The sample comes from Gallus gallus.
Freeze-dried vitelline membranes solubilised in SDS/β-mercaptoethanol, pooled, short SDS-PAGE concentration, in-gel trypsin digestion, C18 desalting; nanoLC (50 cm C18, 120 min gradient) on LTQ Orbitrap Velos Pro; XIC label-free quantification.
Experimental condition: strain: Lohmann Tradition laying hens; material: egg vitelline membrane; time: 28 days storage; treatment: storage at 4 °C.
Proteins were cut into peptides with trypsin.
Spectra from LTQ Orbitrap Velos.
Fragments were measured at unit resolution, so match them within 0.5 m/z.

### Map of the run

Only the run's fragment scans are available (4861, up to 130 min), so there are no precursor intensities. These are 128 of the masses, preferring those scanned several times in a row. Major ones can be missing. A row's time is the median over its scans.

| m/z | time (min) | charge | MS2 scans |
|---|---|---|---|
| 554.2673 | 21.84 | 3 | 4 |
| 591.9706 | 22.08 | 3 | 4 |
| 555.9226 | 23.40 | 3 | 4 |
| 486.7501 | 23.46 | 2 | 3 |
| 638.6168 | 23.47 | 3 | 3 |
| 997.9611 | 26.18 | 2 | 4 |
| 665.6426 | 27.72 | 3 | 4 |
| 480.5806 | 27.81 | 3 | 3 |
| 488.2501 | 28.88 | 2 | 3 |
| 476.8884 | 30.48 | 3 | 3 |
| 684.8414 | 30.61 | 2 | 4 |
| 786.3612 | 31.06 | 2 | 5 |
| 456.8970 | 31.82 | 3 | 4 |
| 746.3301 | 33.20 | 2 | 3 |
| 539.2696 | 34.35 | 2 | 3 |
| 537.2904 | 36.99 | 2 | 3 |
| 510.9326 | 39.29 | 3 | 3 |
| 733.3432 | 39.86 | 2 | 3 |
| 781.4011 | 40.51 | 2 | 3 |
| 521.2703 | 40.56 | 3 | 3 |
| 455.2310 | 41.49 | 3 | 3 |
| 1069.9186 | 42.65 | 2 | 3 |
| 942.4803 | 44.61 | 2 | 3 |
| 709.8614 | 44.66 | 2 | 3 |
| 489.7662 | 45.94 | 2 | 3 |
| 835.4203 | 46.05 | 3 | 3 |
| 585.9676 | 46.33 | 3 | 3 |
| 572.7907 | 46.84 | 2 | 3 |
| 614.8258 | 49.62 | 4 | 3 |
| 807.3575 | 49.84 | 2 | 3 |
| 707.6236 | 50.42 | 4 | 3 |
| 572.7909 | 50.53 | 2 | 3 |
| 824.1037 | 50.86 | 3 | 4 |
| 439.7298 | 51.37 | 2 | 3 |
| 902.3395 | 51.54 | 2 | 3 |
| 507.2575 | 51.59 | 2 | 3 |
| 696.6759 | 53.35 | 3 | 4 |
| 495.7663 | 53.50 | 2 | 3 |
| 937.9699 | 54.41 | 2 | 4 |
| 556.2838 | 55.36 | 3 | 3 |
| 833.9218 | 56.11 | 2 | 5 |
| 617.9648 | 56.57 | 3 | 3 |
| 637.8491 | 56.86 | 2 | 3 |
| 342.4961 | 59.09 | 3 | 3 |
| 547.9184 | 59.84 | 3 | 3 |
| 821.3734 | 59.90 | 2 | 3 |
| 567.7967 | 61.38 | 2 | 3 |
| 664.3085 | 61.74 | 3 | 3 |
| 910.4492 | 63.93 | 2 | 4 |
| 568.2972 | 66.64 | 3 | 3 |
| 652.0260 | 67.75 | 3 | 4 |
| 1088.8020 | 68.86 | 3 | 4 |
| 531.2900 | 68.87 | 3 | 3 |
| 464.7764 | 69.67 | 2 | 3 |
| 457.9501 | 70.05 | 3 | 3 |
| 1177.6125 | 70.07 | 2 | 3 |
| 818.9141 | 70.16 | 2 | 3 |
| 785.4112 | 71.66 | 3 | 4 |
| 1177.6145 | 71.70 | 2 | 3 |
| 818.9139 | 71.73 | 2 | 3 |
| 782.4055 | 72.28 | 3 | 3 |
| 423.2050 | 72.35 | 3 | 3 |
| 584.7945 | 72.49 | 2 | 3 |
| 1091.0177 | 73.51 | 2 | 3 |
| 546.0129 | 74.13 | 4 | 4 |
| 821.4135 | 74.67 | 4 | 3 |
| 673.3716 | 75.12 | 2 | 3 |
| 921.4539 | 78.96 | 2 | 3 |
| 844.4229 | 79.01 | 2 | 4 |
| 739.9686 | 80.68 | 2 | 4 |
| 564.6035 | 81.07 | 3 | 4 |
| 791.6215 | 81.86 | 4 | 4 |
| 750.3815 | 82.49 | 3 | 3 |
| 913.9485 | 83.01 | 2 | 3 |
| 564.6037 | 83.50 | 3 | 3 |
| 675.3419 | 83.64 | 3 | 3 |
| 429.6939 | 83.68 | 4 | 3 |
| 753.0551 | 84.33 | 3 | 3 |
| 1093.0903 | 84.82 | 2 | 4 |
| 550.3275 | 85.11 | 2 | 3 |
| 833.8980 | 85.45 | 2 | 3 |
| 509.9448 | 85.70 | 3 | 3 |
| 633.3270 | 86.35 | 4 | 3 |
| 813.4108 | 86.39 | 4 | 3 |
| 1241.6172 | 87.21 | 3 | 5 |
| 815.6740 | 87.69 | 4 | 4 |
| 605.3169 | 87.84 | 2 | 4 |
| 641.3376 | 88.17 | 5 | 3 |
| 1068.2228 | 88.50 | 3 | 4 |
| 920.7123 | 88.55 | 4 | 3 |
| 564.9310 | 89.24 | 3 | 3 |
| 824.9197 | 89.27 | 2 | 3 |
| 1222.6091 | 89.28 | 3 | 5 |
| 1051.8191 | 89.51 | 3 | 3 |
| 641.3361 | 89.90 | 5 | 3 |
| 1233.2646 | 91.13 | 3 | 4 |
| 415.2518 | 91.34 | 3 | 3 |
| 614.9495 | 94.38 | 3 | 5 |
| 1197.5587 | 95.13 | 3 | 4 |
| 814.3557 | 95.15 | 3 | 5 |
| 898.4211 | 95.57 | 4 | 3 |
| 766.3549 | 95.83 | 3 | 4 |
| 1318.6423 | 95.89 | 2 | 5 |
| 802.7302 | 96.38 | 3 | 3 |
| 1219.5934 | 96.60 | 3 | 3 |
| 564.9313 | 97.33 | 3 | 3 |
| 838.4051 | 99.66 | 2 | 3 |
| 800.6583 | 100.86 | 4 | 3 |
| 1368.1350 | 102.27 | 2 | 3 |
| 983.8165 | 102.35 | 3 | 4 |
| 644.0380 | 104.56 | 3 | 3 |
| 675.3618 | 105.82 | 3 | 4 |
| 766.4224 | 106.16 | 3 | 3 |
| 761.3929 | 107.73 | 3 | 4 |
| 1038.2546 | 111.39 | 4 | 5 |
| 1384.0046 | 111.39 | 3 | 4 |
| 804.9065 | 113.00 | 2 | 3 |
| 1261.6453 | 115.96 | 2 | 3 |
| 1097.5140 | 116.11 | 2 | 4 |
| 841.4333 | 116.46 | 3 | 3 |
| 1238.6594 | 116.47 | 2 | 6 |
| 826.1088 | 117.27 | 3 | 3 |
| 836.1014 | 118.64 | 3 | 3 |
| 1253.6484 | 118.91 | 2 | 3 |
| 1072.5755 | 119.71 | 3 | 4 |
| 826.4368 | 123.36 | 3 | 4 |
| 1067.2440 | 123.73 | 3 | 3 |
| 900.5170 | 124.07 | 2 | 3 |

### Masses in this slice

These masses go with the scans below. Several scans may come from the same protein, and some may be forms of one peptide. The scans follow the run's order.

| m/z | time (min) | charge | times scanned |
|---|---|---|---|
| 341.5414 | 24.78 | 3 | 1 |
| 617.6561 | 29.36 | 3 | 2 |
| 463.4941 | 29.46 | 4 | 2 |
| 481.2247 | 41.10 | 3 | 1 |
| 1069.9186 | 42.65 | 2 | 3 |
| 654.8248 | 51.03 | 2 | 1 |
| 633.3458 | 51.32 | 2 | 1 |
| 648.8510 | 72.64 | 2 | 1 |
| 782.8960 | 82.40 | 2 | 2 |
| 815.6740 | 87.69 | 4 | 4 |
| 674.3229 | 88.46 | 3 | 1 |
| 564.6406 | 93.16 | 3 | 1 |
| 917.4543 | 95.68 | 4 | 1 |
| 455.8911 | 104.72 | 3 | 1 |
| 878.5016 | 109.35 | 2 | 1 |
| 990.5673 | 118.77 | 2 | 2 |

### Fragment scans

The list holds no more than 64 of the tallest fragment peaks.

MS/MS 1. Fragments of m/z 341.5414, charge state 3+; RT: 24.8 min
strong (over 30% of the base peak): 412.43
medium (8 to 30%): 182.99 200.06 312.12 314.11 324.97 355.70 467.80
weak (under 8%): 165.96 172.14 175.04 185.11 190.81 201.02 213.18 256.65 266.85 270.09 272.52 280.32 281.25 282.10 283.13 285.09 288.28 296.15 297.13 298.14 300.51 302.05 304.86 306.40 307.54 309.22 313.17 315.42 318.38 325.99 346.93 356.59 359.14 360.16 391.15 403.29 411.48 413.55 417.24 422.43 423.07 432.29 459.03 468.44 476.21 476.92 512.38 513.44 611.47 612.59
Peptide call: AQLVVTVHR
Conf.: 0.99
Protein: Zona pellucida sperm-binding protein 3 (ZP3, P79762)
What each peak is: b2 = 200.06, y5++ = 306.40, y2 = 312.12, y6++ = 355.70, y7++ or b4 = 412.43, y4 = 512.38, y4 isotope = 513.44, y5 = 611.47

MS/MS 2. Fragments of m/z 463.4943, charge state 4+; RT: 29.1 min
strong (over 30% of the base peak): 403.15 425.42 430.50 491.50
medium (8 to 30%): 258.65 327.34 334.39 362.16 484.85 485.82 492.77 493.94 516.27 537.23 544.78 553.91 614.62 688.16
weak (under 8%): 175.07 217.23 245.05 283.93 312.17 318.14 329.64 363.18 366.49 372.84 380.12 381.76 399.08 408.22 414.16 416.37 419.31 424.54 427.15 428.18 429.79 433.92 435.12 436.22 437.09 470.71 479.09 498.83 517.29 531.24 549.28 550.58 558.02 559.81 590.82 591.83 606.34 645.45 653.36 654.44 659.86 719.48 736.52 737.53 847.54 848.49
Peptide call: ELHPFLQHPVHGFHR
Conf.: 0.99
Protein: Clusterin (CLU, A0A8V0Y0J2)
What each peak is: y1 = 175.07, y4++ = 258.65, y2 = 312.17, y5++ = 327.34, b3-H2O = 362.16, b3-H2O isotope = 363.18, b3 = 380.12, y7++ = 425.42, y12+++ = 491.50, b8-H2O++ = 492.77, y8++ = 493.94, y4 = 516.27, y4 isotope = 517.29, y13+++ = 537.23, y9++ = 558.02, y10++ = 614.62, y5 = 653.36, y5 isotope = 654.44, y11++ or b12-H2O++ = 688.16

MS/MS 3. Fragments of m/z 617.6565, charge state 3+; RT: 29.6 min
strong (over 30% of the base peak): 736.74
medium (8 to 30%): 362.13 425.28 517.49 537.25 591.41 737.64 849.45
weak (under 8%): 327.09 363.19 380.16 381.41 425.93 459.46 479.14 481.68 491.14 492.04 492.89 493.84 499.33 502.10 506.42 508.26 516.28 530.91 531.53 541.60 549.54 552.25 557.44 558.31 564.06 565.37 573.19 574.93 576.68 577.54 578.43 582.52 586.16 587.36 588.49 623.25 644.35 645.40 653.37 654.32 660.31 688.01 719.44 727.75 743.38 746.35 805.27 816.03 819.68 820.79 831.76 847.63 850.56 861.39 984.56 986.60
Same neutral mass as scan 2, at another charge and at about the same time. Shared peaks include scan 2's b3, y4, y5, y7++ and y13+++.
Peptide call: ELHPFLQHPVHGFHR
Conf.: 0.99
Protein: Clusterin (CLU, A0A8V0Y0J2)
What each peak is: b3-H2O = 362.13, b3-H2O isotope = 363.19, b3 = 380.16, y7++ = 425.28, y4 = 516.28, y13+++ = 537.25, y5 = 653.37, y5 isotope = 654.32, b6-H2O = 719.44, y12++ = 736.74, y7 = 849.45, y7 isotope = 850.56, y8 = 986.60

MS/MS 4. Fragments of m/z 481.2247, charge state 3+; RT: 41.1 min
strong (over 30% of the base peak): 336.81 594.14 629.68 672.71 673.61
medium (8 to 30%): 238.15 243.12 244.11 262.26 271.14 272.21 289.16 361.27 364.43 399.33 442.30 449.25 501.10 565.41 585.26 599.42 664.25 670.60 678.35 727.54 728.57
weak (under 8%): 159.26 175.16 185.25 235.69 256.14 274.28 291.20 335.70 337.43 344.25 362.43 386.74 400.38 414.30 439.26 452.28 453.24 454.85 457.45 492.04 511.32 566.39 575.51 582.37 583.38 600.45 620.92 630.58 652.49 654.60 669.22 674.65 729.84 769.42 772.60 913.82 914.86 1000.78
Peptide call: PSAWSWGAEAHSR
Conf.: 0.99
Protein: Zona pellucida sperm-binding protein 3 (ZP3, P79762)
What each peak is: imm W = 159.26, y1 = 175.16, b2 = 185.25, y4++ = 235.69, b3-H2O = 238.15, b3 = 256.14, y2 = 262.26, y6++ = 335.70, y7++ = 364.43, b7++ = 386.74, y3 = 399.33, y3 isotope = 400.38, b4 = 442.30, y12+++ = 449.25, y8++ = 457.45, y9++ = 501.10, b5-H2O = 511.32, y10++ = 594.14, y5 = 599.42, y5 isotope = 600.45, y11++ = 629.68, y12++ = 672.71, y7 = 727.54, y7 isotope = 728.57

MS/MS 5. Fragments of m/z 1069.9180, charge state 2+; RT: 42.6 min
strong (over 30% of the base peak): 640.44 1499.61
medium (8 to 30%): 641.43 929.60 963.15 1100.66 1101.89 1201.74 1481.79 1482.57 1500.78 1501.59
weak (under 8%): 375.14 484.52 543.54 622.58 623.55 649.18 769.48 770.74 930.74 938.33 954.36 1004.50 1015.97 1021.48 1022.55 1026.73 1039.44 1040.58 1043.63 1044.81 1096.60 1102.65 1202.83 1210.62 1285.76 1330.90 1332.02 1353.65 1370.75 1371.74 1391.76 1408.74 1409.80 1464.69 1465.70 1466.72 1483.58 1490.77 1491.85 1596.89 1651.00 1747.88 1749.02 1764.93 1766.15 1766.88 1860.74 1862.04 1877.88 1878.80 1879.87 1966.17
Peptide call: DVC[+57.0215]NC[+57.0215]C[+57.0215]ETGNC[+57.0215]EPPALSR
Conf.: 0.99
Protein: Zona pellucida sperm-binding protein 3 (ZP3, P79762)
What each peak is: y5 = 543.54, y6-H2O = 622.58, y6-NH3 = 623.55, y6 = 640.44, y6 isotope = 641.43, b5 = 649.18, y7 = 769.48, y8 = 929.60, y8 isotope = 930.74, b7 = 938.33, y16++ = 963.15, b8-H2O = 1021.48, b8-NH3 = 1022.55, b8 = 1039.44, b8 isotope = 1040.58, y9 = 1043.63, y9 isotope = 1044.81, b9 = 1096.60, y10 = 1100.66, y11 = 1201.74, y11 isotope = 1202.83, b10 = 1210.62, y12 = 1330.90, y12 isotope = 1332.02, b11-NH3 = 1353.65, b11 = 1370.75, b11 isotope = 1371.74, b12-H2O = 1481.79, b12-NH3 = 1482.57, b12-NH3 isotope = 1483.58, y13 = 1490.77, y13 isotope = 1491.85, b12 = 1499.61, b12 isotope = 1500.78, b13 = 1596.89, b16-NH3 = 1860.74, b16 = 1877.88, b16 isotope = 1878.80

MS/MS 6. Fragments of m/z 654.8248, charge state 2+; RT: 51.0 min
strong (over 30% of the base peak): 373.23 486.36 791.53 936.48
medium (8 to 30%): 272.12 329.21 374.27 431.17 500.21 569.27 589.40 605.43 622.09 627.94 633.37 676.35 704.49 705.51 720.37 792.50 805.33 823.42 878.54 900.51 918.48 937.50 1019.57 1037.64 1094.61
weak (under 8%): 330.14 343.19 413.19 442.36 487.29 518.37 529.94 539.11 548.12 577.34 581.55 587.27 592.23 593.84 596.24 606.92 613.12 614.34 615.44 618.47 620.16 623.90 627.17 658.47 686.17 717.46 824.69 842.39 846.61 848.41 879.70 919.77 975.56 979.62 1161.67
Peptide call: VDDTSSAFITPR
Conf.: 0.99
Protein: Zona pellucida sperm-binding protein 3 (ZP3, P79762)
What each peak is: y2 = 272.12, b3 = 330.14, y3 = 373.23, y3 isotope = 374.27, b4-H2O = 413.19, b4 = 431.17, y4 = 486.36, y4 isotope = 487.29, b5-H2O = 500.21, b5 = 518.37, a6 = 577.34, b6-H2O = 587.27, y11++ or b6 = 605.43, y5-H2O = 615.44, y5 = 633.37, b7-H2O = 658.47, b7 = 676.35, y6 = 704.49, y6 isotope = 705.51, y7 = 791.53, y7 isotope = 792.50, b8-H2O = 805.33, b8 = 823.42, y8 = 878.54, y8 isotope = 879.70, b9-H2O = 918.48, b9 = 936.48, b9 isotope = 937.50, y9 = 979.62, b10-H2O = 1019.57, b10 = 1037.64, y10 = 1094.61

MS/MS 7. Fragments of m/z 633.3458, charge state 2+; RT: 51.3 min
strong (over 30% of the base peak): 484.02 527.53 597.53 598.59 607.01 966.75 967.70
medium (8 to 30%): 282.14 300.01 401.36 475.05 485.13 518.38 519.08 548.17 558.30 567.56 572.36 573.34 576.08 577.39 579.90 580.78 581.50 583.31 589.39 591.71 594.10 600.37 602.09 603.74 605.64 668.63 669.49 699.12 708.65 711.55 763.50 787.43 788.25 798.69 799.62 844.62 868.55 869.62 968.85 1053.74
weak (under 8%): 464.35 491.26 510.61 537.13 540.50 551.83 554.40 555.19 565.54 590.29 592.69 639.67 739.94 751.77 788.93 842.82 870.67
Peptide call: DPSPASNPVIIR
Conf.: 0.99
Protein: Zona pellucida sperm-binding protein 3 (ZP3, P79762)
What each peak is: b3-H2O = 282.14, y3 = 401.36, y9++ = 484.02, y10++ = 527.53, b6-H2O = 537.13, b6 = 555.19, y11++ = 576.08, y5 = 597.53, b7 = 669.49, y6 = 711.55, y7 = 798.69, y7 isotope = 799.62, y8 = 869.62, y8 isotope = 870.67, y9 = 966.75, y9 isotope = 967.70, y10 = 1053.74

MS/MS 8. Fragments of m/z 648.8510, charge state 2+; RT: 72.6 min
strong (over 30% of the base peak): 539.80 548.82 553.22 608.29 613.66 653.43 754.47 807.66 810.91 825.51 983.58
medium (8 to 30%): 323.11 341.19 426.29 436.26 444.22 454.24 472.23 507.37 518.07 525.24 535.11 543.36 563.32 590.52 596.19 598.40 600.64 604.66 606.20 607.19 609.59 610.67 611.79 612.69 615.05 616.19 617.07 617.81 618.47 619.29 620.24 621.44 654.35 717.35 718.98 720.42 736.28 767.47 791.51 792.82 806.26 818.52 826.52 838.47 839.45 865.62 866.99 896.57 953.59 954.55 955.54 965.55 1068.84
Peptide call: VTLSAATPAYFR
Conf.: 0.99
Protein: Spondin-1 (SPON1, Q9W770)
What each peak is: b5 = 472.23, b6 = 543.36, y10++ = 548.82, y5 = 653.43, y5 isotope = 654.35, y6 = 754.47, y7 = 825.51, y7 isotope = 826.52, y8 = 896.57, y9-H2O = 965.55, y9 = 983.58

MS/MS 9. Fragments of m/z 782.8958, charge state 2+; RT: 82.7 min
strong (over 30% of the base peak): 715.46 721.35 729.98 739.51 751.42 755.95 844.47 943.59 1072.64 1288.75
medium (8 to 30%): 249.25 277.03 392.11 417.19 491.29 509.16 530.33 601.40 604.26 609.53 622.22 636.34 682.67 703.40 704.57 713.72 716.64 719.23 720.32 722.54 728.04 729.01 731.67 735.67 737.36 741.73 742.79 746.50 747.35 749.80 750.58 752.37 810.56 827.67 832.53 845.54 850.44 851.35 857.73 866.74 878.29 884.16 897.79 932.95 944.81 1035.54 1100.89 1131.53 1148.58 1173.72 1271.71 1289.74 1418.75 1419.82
Peptide call: YIDTEVENAINGVK
Conf.: 0.99
Protein: Clusterin (CLU, A0A8V0Y0J2)
What each peak is: a2 = 249.25, b3 = 392.11, y4 = 417.19, y5 = 530.33, y6 = 601.40, b5-H2O = 604.26, b5 = 622.22, b6-H2O = 703.40, b6-H2O isotope = 704.57, y7 = 715.46, y7 isotope = 716.64, b6 = 721.35, b6 isotope = 722.54, y8 = 844.47, y8 isotope = 845.54, b7 = 850.44, y9 = 943.59, b9 = 1035.54, y10 = 1072.64, b10-NH3 = 1131.53, b10 = 1148.58, y11 = 1173.72, y12 = 1288.75, y12 isotope = 1289.74, b13 = 1418.75, b13 isotope = 1419.82

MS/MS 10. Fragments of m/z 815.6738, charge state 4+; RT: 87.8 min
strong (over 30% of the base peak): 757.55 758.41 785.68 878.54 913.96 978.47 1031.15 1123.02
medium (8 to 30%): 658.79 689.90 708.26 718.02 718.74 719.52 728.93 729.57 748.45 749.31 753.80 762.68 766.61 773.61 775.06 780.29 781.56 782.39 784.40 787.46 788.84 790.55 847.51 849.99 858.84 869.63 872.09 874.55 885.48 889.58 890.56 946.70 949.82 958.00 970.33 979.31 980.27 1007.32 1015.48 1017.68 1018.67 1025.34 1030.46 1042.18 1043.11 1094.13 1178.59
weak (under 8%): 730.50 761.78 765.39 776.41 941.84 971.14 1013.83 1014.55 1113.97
Peptide call: AVAGSHPVAVQC[+57.0215]QEAQLVVTVH[+57.0215]RDLFGTGR
Conf.: 0.30
Protein: Zona pellucida sperm-binding protein 3 (ZP3, P79762), if the peptide is right
What each peak is: b14++ = 718.02, b8 = 719.52, y13++ = 757.55, y7 = 765.39, b9 = 790.55, b10 = 889.58, y16++ = 913.96, y17++ = 978.47, b20-H2O++ = 1014.55, b11 = 1017.68, b11 isotope = 1018.67, y18++ = 1042.18

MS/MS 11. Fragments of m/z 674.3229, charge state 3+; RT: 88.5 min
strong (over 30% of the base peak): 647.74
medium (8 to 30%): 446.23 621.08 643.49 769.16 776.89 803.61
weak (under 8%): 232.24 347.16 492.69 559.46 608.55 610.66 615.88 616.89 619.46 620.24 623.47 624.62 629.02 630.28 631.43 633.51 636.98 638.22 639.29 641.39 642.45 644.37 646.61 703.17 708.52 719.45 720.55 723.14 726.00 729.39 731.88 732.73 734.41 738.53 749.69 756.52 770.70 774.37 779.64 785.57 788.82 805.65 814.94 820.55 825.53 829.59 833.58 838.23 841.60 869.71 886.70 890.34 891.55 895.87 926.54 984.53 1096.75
Peptide call: SSPHYAIIDFNGC[+57.0215]LVDGR
Conf.: 0.99
Protein: Zona pellucida sperm-binding protein 3 (ZP3, P79762)
What each peak is: y2 = 232.24, y3 = 347.16, y4 = 446.23, y5 = 559.46, y11++ = 633.51, b6 = 643.49, b6 isotope = 644.37, y6 = 719.45, b7 = 756.52, b8 = 869.71, b9 = 984.53

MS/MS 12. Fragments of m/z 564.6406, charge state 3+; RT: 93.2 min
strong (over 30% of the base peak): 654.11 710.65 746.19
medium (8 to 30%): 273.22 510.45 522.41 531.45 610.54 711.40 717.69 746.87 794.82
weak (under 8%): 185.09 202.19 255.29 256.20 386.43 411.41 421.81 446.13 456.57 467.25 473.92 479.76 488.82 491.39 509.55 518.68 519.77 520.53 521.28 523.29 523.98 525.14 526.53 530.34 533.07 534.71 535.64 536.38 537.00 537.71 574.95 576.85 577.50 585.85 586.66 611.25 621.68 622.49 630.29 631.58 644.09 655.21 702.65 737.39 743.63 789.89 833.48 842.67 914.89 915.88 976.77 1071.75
Peptide call: NSALSAEERLVFSLR
Conf.: 0.99
Protein: Zona pellucida sperm-binding protein 3 (ZP3, P79762)
What each peak is: b2 = 202.19, b3-NH3 = 256.20, b3 = 273.22, b4 = 386.43, y8++ = 510.45, y4 = 522.41, y4 isotope = 523.29, b10++ = 536.38, y9++ = 574.95, y10++ = 610.54, y11++ = 654.11, y12++ = 710.65, y13++ = 746.19, b10 = 1071.75

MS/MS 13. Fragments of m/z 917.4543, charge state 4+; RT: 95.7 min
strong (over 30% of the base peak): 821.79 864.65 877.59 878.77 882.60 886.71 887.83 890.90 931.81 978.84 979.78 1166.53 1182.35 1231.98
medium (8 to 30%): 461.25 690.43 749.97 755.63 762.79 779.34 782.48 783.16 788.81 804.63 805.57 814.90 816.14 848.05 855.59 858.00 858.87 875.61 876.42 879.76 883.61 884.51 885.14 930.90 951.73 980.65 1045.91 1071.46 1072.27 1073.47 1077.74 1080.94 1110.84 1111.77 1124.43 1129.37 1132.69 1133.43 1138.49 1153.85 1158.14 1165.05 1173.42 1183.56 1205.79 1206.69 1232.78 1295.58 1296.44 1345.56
Peptide call: HSSLNAAHN[+0.9840]TVTFAAGLHEC[+57.0215]GSVVQVTPDTLIYR
Conf.: 0.45
Competing matches: HSSLN[+0.9840]AAHNTVTFAAGLHEC[+57.0215]GSVVQVTPDTLIYR [0.30]
Localization is not certain.
Protein: Zona pellucida sperm-binding protein 3 (ZP3, P79762), if the peptide is right
What each peak is for the first candidate: b24+++ = 821.79, y7 = 877.59, y7 isotope = 878.77, y8 or y17-H2O++ = 978.84, y9 = 1077.74, b22++ = 1132.69, b23++ = 1182.35, y10 = 1205.79, y10 isotope = 1206.69, b24++ = 1231.98, b25++ = 1295.58, b26++ = 1345.56

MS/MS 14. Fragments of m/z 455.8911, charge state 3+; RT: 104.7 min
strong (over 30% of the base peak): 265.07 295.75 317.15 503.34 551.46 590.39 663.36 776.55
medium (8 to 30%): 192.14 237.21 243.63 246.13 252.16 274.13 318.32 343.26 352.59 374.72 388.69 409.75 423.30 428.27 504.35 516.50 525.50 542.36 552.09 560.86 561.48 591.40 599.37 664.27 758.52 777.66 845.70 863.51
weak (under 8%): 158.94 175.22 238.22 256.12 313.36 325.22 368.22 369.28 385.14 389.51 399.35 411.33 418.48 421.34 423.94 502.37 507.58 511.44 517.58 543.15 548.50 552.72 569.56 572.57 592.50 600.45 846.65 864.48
Peptide call: YTPWDISWAAR
Conf.: 0.99
Protein: Zona pellucida sperm-binding protein 3 (ZP3, P79762)
What each peak is: y1 = 175.22, a2 = 237.21, y2 = 246.13, y4++ = 252.16, b2 = 265.07, y5++ = 295.75, y3 = 317.15, y6++ = 352.59, b6++ = 388.69, y7++ = 409.75, b7-H2O++ = 423.30, y4 = 503.34, y4 isotope = 504.35, b8-H2O++ = 516.50, b8++ = 525.50, b4 = 548.50, y9++ = 551.46, b9++ = 560.86, y5 = 590.39, y5 isotope = 591.40, b5 = 663.36, b5 isotope = 664.27, b6 = 776.55, b6 isotope = 777.66, b7 = 863.51, b7 isotope = 864.48

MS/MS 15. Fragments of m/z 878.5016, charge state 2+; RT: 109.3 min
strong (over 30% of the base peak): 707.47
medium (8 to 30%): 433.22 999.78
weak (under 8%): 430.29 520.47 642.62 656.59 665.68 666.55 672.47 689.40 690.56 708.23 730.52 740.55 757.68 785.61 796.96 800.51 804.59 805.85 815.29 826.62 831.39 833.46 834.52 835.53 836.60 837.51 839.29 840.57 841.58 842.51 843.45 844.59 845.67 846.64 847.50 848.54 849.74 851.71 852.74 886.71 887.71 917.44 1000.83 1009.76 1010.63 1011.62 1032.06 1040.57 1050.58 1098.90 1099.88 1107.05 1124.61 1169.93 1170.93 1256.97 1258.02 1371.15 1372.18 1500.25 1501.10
Peptide call: KQENSAVITELLAALR
Conf.: 0.99
Protein: TNF receptor superfamily member 6b (TNFRSF6B, A0A8V1A134)
What each peak is: y6 = 656.59, b7 = 757.68, y7 = 785.61, y8 = 886.71, y8 isotope = 887.71, y9 = 999.78, y9 isotope = 1000.83, y10 = 1098.90, y10 isotope = 1099.88, y11 = 1169.93, y11 isotope = 1170.93, y12 = 1256.97, y12 isotope = 1258.02

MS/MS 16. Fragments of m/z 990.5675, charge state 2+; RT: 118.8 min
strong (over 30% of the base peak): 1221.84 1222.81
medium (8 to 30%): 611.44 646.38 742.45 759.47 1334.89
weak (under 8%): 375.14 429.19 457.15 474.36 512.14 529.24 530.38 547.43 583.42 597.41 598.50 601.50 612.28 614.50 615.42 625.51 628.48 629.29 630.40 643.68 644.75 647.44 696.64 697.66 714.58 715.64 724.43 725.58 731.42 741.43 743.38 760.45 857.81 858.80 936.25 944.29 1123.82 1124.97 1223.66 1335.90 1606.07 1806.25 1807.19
Peptide call: NFLGDVIPPGITIVAQAVR
Conf.: 0.90
Protein: Vitellogenin-1 (VTG1, P87498)
What each peak is: b5-NH3 = 530.38, y12++ = 611.44, b6-NH3 = 629.29, b6-NH3 isotope = 630.40, b6 = 646.38, b6 isotope = 647.44, a7 = 731.42, b7-H2O = 741.43, b7-NH3 = 742.45, b7-NH3 isotope = 743.38, b7 = 759.47, b7 isotope = 760.45, y12 = 1221.84, y12 isotope = 1222.81, y13 = 1334.89, y13 isotope = 1335.90

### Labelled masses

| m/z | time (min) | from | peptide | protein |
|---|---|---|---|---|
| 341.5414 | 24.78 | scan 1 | AQLVVTVHR | ZP3 |
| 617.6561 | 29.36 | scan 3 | ELHPFLQHPVHGFHR | CLU |
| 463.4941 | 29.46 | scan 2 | ELHPFLQHPVHGFHR | CLU |
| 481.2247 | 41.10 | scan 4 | PSAWSWGAEAHSR | ZP3 |
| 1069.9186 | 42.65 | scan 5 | DVC[+57.0215]NC[+57.0215]C[+57.0215]ETGNC[+57.0215]EPPALSR | ZP3 |
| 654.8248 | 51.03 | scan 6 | VDDTSSAFITPR | ZP3 |
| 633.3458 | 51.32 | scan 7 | DPSPASNPVIIR | ZP3 |
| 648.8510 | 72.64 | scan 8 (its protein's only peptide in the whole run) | VTLSAATPAYFR | SPON1 (rests on one peptide) |
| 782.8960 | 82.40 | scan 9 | YIDTEVENAINGVK | CLU |
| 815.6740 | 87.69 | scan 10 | AVAGSHPVAVQC[+57.0215]QEAQLVVTVH[+57.0215]RDLFGTGR (only a guess) | ZP3, if the peptide is right |
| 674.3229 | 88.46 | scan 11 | SSPHYAIIDFNGC[+57.0215]LVDGR | ZP3 |
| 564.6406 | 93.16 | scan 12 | NSALSAEERLVFSLR | ZP3 |
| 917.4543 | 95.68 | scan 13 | HSSLNAAHN[+0.9840]TVTFAAGLHEC[+57.0215]GSVVQVTPDTLIYR (only a guess) | ZP3, if the peptide is right |
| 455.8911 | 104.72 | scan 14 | YTPWDISWAAR | ZP3 |
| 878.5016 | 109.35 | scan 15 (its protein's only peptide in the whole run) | KQENSAVITELLAALR | TNFRSF6B (rests on one peptide) |
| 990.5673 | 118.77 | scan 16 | NFLGDVIPPGITIVAQAVR | VTG1 |

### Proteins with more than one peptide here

- Scans 1, 4, 5, 6, 7, 11, 12 and 14: 8 peptides of Zona pellucida sperm-binding protein 3 (ZP3, P79762). These scans cover residues 21-31, 34-46, 61-69, 131-142, 173-187, 239-268 and 330-347 of its 437 residues. Scans 10 and 13 may belong here too.
- Scans 2, 3 and 9: 2 peptides of Clusterin (CLU, A0A8V0Y0J2). These scans cover residues 92-105 and 287-301 of its 503 residues.